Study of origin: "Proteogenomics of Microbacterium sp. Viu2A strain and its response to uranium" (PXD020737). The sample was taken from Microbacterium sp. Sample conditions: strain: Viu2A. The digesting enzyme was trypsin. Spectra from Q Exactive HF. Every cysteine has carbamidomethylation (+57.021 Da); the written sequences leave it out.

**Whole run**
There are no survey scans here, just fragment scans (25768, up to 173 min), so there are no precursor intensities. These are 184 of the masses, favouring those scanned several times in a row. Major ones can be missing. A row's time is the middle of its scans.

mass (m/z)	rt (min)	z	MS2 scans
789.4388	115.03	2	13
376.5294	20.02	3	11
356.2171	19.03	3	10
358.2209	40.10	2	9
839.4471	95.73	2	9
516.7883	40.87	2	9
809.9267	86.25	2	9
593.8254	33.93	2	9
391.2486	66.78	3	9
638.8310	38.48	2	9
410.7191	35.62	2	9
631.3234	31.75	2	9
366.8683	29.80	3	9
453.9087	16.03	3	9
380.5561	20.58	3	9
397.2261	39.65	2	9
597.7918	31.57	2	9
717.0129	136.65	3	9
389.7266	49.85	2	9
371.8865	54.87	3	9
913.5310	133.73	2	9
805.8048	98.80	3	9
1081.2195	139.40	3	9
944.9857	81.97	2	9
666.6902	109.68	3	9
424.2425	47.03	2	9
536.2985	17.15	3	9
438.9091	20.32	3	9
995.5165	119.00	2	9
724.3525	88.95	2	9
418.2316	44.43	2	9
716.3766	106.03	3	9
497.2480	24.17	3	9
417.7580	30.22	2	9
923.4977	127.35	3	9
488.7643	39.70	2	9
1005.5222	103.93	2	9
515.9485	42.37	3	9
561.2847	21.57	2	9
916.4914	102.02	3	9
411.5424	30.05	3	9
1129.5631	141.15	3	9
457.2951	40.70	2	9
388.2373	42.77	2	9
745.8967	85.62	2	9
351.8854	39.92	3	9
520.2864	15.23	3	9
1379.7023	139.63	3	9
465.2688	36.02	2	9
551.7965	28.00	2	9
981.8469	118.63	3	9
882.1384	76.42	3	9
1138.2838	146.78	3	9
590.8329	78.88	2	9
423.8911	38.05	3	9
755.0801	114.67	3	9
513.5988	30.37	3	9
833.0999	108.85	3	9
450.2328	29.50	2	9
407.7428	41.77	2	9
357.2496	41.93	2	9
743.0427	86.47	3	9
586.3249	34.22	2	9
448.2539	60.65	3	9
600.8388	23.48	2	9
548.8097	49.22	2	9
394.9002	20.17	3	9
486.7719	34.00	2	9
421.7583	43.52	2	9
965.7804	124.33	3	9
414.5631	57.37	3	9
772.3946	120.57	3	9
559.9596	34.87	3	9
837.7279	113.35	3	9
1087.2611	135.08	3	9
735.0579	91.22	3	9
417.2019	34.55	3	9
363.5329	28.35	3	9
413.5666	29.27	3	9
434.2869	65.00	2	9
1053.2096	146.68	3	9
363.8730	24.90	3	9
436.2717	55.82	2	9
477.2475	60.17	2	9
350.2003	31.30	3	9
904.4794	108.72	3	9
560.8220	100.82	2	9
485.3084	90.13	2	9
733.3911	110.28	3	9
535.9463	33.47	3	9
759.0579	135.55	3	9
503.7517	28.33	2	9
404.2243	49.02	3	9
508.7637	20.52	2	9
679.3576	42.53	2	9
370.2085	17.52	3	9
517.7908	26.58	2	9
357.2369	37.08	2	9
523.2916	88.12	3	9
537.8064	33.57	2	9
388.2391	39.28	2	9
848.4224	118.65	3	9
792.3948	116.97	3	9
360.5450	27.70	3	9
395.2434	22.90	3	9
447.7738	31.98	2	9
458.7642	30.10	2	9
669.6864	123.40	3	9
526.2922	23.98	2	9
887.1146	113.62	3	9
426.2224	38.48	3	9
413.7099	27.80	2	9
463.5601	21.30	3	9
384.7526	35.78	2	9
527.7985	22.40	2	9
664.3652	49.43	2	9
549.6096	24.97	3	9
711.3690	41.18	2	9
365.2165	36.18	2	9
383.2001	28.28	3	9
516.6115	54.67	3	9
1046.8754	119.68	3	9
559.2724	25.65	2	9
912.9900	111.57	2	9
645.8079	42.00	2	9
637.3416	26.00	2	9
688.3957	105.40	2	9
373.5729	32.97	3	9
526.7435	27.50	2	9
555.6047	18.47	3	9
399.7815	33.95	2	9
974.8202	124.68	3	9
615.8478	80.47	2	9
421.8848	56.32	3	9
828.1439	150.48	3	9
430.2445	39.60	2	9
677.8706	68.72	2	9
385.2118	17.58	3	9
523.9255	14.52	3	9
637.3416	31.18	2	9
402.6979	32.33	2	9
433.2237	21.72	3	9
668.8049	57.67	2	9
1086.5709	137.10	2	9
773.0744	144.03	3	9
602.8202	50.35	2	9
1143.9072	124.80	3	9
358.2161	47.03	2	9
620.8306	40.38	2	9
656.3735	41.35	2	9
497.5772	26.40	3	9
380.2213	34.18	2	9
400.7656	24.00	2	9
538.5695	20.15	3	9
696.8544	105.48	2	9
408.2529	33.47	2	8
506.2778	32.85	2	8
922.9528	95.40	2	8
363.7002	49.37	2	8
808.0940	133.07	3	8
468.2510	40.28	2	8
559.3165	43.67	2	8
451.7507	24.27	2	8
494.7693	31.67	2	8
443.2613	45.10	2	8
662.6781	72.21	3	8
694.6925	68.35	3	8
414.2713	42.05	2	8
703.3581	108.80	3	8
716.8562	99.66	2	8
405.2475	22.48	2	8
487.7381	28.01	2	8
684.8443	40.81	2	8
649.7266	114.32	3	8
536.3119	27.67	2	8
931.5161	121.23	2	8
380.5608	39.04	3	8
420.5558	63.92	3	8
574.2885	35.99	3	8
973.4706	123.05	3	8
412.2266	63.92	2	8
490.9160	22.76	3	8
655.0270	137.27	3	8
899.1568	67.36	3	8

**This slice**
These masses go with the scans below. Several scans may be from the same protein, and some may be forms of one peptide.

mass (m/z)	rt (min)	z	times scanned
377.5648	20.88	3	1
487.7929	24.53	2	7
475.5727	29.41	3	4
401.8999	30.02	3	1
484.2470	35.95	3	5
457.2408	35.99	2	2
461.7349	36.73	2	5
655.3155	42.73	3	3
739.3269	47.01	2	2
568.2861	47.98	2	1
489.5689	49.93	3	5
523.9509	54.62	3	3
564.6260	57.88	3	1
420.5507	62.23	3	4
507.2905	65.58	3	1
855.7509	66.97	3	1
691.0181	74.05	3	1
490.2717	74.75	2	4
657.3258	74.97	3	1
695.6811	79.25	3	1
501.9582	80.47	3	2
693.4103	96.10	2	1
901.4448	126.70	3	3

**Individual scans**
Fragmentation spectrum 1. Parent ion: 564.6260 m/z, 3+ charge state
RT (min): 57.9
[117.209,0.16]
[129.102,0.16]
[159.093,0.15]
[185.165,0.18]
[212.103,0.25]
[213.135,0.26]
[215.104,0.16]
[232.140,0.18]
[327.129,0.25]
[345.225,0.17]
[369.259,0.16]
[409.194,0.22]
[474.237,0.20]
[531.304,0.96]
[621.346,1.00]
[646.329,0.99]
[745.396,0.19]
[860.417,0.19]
Top hit: VLRHDPNDVDWLGR 99%
Identified fragments: y2 (232.14), y3 (345.23), y4 (531.30), y5 (646.33), y6 (745.40), y7 (860.42), b3 (369.26), b5 (621.35), b8 2+ (474.24), a2 (185.17), PN internal (212.10), DV internal (215.10), DPN internal (327.13), RHD internal (409.19), Imm-W (159.09)

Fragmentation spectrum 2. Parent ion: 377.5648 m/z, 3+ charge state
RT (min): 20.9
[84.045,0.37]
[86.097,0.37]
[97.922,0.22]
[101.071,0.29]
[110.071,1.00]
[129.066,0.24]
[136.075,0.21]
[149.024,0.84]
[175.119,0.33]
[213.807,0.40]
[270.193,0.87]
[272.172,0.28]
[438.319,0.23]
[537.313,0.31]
Top hit: RIPVQYAKR 90%
Identified fragments: y1 (175.12), y4 (537.31), b2 (270.19), Imm-Q-NH3 (84.05), Imm-L/I (86.10), Imm-Q (101.07), Imm-Y (136.08)

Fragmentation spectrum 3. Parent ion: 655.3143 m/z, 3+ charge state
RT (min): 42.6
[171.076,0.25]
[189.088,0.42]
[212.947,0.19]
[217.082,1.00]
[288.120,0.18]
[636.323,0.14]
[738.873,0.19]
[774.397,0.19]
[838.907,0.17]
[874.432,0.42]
Top hit: TDAEAGQLRADAETTASTR 90%
Identified fragments: y6 (636.32), y14 2+ (738.87), y15 2+ (774.40), y16 2+ (838.91), y17 2+ (874.43), b2 (217.08), b3 (288.12), a2 (189.09)

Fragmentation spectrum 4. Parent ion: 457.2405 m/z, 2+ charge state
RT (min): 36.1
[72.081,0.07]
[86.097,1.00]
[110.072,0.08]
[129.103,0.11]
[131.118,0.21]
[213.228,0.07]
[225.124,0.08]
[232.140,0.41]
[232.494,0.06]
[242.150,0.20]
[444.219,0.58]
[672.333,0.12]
Top hit: IQIDPDGR 90%
Identified fragments: y2 (232.14), y4 (444.22), y6 (672.33), b2 (242.15), b2-NH3 (225.12), Imm-L/I (86.10)

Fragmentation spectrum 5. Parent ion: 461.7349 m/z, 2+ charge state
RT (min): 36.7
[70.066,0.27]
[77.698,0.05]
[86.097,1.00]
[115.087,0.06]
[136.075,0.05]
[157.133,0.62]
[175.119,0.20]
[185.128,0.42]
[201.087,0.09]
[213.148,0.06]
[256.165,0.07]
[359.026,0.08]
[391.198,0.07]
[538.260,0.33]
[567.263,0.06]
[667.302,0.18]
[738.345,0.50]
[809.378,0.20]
Top hit: LAAEFSER 99%
Identified fragments: y1 (175.12), y3 (391.20), y4 (538.26), y5 (667.30), y6 (738.35), y7 (809.38), b2 (185.13), b3 (256.17), a2 (157.13), AE internal (201.09), Imm-L/I (86.10)

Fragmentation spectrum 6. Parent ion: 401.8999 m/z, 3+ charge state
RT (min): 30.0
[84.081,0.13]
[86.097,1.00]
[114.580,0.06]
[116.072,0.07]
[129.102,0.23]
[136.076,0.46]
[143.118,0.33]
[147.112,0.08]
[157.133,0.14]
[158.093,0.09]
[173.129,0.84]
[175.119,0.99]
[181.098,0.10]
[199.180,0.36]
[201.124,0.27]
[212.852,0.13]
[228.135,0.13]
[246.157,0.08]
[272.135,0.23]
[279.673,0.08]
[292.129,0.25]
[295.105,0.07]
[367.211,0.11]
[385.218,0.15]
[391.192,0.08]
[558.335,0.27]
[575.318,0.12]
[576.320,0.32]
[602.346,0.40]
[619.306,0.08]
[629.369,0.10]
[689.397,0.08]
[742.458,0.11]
Top hit: AVYQLAPASKR 90%
Identified fragments: y1 (175.12), y5 (558.34), y5 2+ (279.67), y6 (629.37), y7 (742.46), b5 (575.32), y1-NH3 (158.09), a2 (143.12), parent 2+ (602.35), YQ internal (292.13), Imm-K-NH3 (84.08), Imm-L/I (86.10), Imm-Y (136.08)

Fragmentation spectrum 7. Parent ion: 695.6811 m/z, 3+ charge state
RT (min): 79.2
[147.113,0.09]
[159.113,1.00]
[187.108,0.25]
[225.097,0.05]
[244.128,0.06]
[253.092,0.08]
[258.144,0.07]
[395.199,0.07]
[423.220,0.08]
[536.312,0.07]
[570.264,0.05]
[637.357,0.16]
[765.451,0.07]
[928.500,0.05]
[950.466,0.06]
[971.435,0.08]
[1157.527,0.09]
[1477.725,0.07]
Top hit: SVGIDHFGASADYKTLFEK 90%
Identified fragments: y1 (147.11), y3 (423.22), y4 (536.31), y5 (637.36), y6 (765.45), y7 (928.50), b2 (187.11), b3 (244.13), b12 (1157.53), y2-H2O (258.14), b12-H2O 2+ (570.26), a2 (159.11), DH-CO internal (225.10), DH internal (253.09)

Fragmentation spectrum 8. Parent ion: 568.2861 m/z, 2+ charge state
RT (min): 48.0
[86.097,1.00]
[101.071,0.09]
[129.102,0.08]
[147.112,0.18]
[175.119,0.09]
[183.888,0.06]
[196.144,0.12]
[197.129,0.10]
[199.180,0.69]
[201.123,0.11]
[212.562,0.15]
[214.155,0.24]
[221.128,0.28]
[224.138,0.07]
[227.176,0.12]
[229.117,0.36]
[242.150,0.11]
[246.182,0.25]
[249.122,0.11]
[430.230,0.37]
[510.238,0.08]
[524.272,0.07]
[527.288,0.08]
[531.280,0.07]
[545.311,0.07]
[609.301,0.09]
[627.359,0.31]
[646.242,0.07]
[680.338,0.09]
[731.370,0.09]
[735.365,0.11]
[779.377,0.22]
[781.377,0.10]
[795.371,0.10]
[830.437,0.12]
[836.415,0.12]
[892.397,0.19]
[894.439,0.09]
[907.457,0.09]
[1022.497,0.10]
Top hit: LDATGFTPADK 99%
Identified fragments: y1 (147.11), y4 (430.23), y5 (531.28), y7 (735.37), y8 (836.42), y9 (907.46), y10 (1022.50), b2 (229.12), y1-H2O (129.10), a2 (201.12), Imm-L/I (86.10)

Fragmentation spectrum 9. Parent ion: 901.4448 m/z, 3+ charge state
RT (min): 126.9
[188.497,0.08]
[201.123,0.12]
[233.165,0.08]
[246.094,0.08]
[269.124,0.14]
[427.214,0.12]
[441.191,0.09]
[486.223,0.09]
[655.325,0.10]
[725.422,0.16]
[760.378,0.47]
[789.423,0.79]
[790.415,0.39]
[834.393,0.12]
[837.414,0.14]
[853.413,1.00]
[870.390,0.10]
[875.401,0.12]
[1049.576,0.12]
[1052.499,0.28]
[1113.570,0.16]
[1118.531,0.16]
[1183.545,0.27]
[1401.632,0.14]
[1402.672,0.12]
Top hit: unassigned

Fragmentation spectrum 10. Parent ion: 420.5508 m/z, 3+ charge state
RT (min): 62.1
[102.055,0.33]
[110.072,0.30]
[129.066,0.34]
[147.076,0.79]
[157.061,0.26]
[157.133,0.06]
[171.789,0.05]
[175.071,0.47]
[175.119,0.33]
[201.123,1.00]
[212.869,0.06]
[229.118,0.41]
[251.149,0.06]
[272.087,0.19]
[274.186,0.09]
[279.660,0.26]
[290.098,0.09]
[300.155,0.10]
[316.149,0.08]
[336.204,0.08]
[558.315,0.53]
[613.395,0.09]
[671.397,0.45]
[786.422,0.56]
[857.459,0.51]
Top hit: SSDLADIHFVR 99%
Identified fragments: y1 (175.12), y2 (274.19), y4 (558.32), y4 2+ (279.66), y5 (671.40), y5 2+ (336.20), y6 (786.42), y7 (857.46), b2 (175.07), b3 (290.10), b2-H2O (157.06), b3-H2O (272.09), a2 (147.08), DL-CO internal (201.12), DL internal (229.12), IH internal (251.15), DLA internal (300.16), SDL internal (316.15), Imm-H (110.07)

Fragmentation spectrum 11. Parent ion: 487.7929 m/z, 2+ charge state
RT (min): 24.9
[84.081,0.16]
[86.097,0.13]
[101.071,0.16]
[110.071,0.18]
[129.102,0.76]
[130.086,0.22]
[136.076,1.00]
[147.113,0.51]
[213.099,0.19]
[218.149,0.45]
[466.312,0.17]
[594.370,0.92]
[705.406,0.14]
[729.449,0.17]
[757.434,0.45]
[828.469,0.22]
Top hit: RIPVQYAK 99%
Identified fragments: y1 (147.11), y2 (218.15), b4 (466.31), b5 (594.37), b6 (757.43), b7 (828.47), y1-H2O (129.10), y1-NH3 (130.09), Imm-K-NH3 (84.08), Imm-L/I (86.10), Imm-Q (101.07), Imm-Y (136.08)

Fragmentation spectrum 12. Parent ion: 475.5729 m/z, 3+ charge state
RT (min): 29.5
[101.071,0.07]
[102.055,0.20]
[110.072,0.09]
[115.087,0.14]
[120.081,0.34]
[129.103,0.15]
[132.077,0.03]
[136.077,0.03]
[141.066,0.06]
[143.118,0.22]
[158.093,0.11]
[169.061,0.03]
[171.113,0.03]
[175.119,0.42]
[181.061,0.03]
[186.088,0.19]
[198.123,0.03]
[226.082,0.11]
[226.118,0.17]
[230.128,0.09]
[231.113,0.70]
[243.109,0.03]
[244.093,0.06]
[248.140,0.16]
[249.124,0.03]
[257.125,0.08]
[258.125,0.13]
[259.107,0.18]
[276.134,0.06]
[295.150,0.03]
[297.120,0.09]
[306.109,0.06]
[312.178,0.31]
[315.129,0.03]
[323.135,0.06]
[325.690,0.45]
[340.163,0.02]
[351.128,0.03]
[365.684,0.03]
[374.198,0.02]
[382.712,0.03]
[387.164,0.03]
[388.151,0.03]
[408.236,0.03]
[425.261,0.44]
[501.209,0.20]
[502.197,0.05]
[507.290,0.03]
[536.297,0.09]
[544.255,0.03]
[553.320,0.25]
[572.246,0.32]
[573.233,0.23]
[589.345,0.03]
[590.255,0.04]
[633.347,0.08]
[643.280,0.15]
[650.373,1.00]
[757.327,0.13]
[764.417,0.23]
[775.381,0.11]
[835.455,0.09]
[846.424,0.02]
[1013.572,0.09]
Top hit: QFENAANPQIHR 99%
Identified fragments: y1 (175.12), y2 (312.18), y3 (425.26), y4 (553.32), y5 (650.37), y5 2+ (325.69), y6 (764.42), y6 2+ (382.71), y7 (835.46), b2 (276.13), b5 (590.26), y1-NH3 (158.09), y2-NH3 (295.15), y3-NH3 (408.24), y4-NH3 (536.30), y5-NH3 (633.35), y6-NH3 2+ (374.20), b2-H2O (258.13), b2-NH3 (259.11), b3-H2O (387.16), b3-NH3 (388.15), b4-H2O (501.21), b4-NH3 (502.20), b5-H2O (572.25), b5-NH3 (573.23), b6-H2O (643.28), b7-H2O (757.33), a1 (101.07), a2 (248.14), NA internal (186.09), PQ-CO internal (198.12), EN-H2O internal (226.08), PQ internal (226.12), EN internal (244.09), NAA internal (257.13), ENA-H2O internal (297.12), ENA internal (315.13), NPQ internal (340.16), Imm-E (102.06), Imm-H (110.07), Imm-F (120.08)

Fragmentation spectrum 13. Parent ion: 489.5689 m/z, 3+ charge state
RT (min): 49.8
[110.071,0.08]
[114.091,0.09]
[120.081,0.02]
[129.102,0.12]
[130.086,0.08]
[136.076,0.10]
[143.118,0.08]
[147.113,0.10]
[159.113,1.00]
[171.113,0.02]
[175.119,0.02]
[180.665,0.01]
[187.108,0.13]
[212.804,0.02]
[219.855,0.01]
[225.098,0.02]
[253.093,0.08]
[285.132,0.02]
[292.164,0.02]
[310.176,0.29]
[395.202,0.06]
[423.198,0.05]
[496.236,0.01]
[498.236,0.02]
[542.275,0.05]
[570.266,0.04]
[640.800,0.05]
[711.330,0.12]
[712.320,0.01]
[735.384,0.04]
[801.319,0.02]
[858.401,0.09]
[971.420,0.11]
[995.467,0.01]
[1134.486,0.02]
Top hit: SVGIDHFGASADYK 99%
Identified fragments: y1 (147.11), y2 (310.18), y4 (496.24), y7 (711.33), y8 (858.40), y9 (995.47), y9 2+ (498.24), y12 2+ (640.80), b2 (187.11), y1-H2O (129.10), y1-NH3 (130.09), y2-H2O (292.16), b12-H2O 2+ (570.27), a2 (159.11), GI-CO internal (143.12), GI internal (171.11), DH-CO internal (225.10), DH internal (253.09), HF internal (285.13), GIDH internal (423.20), Imm-H (110.07), Imm-F (120.08), Imm-Y (136.08)

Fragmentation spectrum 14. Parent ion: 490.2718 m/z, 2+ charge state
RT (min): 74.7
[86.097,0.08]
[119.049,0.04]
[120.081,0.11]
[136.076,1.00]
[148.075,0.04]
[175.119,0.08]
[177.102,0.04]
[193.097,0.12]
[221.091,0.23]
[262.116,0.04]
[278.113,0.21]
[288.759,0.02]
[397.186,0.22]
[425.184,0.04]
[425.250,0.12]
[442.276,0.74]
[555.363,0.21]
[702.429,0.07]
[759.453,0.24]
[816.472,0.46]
Top hit: YGGFIPGIR 99%
Identified fragments: y1 (175.12), y4 (442.28), y5 (555.36), y6 (702.43), y7 (759.45), y8 (816.47), b2 (221.09), b3 (278.11), b4 (425.18), y4-NH3 (425.25), a2 (193.10), a4 (397.19), GGF internal (262.12), Imm-L/I (86.10), Imm-F (120.08), Imm-Y (136.08)

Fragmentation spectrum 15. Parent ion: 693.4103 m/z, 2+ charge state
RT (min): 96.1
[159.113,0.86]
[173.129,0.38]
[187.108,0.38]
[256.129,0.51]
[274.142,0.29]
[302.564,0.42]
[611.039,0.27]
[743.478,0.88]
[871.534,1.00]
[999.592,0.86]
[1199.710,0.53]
Top hit: SVSLQQTLQLIR 90%
Identified fragments: y6 (743.48), y7 (871.53), y8 (999.59), y10 (1199.71), b2 (187.11), b3 (274.14), b3-H2O (256.13), a2 (159.11)

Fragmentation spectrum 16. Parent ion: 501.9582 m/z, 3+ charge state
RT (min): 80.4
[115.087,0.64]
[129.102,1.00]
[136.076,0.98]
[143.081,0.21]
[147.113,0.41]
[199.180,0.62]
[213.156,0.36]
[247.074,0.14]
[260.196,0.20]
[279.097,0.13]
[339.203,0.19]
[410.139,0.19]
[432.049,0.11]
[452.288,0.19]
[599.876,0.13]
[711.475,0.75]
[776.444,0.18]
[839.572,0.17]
Top hit: AAYDMIKPAVAIIK 90%
Identified fragments: y1 (147.11), y2 (260.20), y7 (711.48), y8 (839.57), b2 (143.08), y1-H2O (129.10), a2 (115.09), DM internal (247.07), YD internal (279.10), PAVA internal (339.20), YDM internal (410.14), PAVAI internal (452.29), Imm-Y (136.08)

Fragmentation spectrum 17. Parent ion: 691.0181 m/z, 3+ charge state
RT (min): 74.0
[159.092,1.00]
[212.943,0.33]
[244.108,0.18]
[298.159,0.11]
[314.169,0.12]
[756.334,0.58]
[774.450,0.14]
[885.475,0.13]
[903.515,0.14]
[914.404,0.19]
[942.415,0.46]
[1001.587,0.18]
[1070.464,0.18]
Top hit: RYESYGWQVQVVDWKK 90%
Identified fragments: y6 (774.45), y8 (1001.59), b6 (756.33), b7 (942.42), b8 (1070.46), y7-NH3 (885.48), GW internal (244.11), Imm-W (159.09)

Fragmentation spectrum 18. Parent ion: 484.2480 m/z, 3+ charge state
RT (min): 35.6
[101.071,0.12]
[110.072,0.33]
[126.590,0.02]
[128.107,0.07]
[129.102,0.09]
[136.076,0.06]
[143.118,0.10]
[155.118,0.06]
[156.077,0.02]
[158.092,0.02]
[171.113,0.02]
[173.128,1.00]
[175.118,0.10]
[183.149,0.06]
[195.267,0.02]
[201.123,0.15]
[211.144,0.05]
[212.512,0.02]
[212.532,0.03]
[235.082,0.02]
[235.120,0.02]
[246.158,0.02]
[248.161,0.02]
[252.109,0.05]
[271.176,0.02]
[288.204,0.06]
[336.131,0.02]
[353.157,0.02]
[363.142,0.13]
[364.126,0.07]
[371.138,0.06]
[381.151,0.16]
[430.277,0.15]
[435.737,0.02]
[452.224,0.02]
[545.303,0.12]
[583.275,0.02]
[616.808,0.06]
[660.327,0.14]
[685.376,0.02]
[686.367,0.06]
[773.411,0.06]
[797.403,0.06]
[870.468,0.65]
Top hit: TVENHPIDDAALR 99%
Identified fragments: y1 (175.12), y2 (288.20), y4 (430.28), y5 (545.30), y6 (660.33), y7 (773.41), y8 (870.47), y8 2+ (435.74), b2 (201.12), y1-NH3 (158.09), y2-NH3 (271.18), y11-H2O 2+ (616.81), a2 (173.13), PI-CO internal (183.15), PI internal (211.14), HP internal (235.12), NH internal (252.11), ENH-H2O internal (363.14), ENH internal (381.15), PIDDAA internal (583.28), Imm-H (110.07)

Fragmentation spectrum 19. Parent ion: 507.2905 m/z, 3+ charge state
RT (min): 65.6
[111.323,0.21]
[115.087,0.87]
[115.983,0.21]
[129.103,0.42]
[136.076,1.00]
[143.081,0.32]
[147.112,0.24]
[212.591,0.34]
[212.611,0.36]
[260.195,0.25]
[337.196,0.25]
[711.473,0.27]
Against scan 16, this peptide measures about 16.00 Da heavier. The peaks in common include that scan's b2, y1, y2 and y7.
Top hit: AAYDM[+15.9949]IKPAVAIIK 90%
Identified fragments: y1 (147.11), y2 (260.20), y7 (711.47), b2 (143.08), y1-H2O (129.10), a2 (115.09), Imm-Y (136.08)

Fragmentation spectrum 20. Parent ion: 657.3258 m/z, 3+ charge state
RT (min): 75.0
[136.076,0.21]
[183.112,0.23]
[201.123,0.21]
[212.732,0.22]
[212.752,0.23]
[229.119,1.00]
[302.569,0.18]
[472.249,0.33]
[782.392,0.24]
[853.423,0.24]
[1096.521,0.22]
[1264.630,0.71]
Top hit: LDATGFTPADKAFYPEAR 90%
Identified fragments: y4 (472.25), y6 (782.39), y7 (853.42), y9 (1096.52), y11 (1264.63), b2 (229.12), a2 (201.12), Imm-Y (136.08)

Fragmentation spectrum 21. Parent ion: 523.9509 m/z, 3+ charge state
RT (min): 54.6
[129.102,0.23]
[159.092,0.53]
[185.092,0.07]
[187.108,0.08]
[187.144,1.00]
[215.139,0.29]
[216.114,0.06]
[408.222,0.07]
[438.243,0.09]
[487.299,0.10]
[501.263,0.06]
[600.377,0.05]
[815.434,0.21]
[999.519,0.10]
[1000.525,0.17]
Top hit: TIIGWPSPGKQNSGK 60%
Identified fragments: y8 (815.43), y8 2+ (408.22), y10 (999.52), b2 (215.14), y1-H2O (129.10), y2-NH3 (187.11), a2 (187.14), PS internal (185.09), Imm-W (159.09)

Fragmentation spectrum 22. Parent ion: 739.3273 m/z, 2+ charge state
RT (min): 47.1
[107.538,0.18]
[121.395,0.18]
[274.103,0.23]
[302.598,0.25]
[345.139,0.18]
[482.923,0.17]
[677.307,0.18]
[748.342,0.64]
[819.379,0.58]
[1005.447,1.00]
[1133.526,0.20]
Top hit: TGDAQWAAGDQMAR 90%
Identified fragments: y6 (677.31), y7 (748.34), y8 (819.38), y9 (1005.45), y10 (1133.53), b3 (274.10), b4 (345.14)

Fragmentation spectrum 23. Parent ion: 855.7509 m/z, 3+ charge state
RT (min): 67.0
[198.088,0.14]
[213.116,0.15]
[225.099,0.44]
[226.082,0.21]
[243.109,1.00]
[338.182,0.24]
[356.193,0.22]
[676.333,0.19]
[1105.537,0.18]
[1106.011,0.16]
Top hit: QNIPVFARGEGAASGDTFASADNAAK 60%
Identified fragments: y7 (676.33), y23 2+ (1105.54), b2 (243.11), b3 (356.19), b2-H2O (225.10), b2-NH3 (226.08), b3-H2O (338.18)

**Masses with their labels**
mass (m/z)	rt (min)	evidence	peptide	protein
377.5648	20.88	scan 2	RIPVQYAKR	secY
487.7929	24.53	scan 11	RIPVQYAK	secY
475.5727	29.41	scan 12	QFENAANPQIHR	cysK
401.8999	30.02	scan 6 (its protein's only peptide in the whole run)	AVYQLAPASKR	AI-2E family transporter (A0AAJ5SGP3) (rests on one peptide)
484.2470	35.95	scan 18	TVENHPIDDAALR	MoxR family ATPase (A0AAD3X435)
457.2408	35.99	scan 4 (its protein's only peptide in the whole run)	IQIDPDGR	SDR family oxidoreductase (A0AAJ6ASY0) (rests on one peptide)
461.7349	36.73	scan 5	LAAEFSER	ilvA
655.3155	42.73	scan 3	TDAEAGQLRADAETTASTR	UPF0182 protein F6W70_05645 (A0AAD3ZZE3)
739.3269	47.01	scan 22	TGDAQWAAGDQMAR	aceE
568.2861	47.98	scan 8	LDATGFTPADK	DEAD/DEAH box helicase (A0A4Y4B7R8)
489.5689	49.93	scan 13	SVGIDHFGASADYK	Transketolase (A0AAD4A0F8)
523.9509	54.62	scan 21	TIIGWPSPGKQNSGK (uncertain)	Transketolase (A0AAD4A0F8), if the peptide is right
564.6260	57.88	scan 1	VLRHDPNDVDWLGR	Transketolase (A0AAD4A0F8)
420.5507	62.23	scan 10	SSDLADIHFVR	galU
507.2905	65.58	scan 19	AAYDM[+15.9949]IKPAVAIIK	purH
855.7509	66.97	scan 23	QNIPVFARGEGAASGDTFASADNAAK (uncertain)	Transketolase (A0AAD4A0F8), if the peptide is right
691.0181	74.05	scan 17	RYESYGWQVQVVDWKK	Transketolase (A0AAD4A0F8)
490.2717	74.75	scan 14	YGGFIPGIR	secY
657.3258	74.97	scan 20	LDATGFTPADKAFYPEAR	DEAD/DEAH box helicase (A0A4Y4B7R8)
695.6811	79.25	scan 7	SVGIDHFGASADYKTLFEK	Transketolase (A0AAD4A0F8)
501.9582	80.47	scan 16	AAYDMIKPAVAIIK	purH
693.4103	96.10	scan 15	SVSLQQTLQLIR	Helix-turn-helix domain-containing protein (A0AAJ6ARS0)
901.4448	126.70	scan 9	not assigned	-

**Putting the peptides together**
- Scans 1, 7, 13 and 17: 4 peptides of Transketolase (F6W70_09390, A0AAD4A0F8, Microbacterium maritypicum). These scans cover residues 50-63, 213-228 and 660-678 of its 703 residues. Scans 21 and 23 may belong here too.
- Scans 2, 11 and 14: 3 peptides of Protein translocase subunit SecY (secY, A0A4Y3QFW6, Microbacterium testaceum). These scans cover residues 258-266 and 368-376 of its 455 residues.
- Scans 8 and 20: 2 peptides of DEAD/DEAH box helicase (F6W70_06750, A0A4Y4B7R8, Microbacterium maritypicum). These scans cover residues 412-429 of its 714 residues.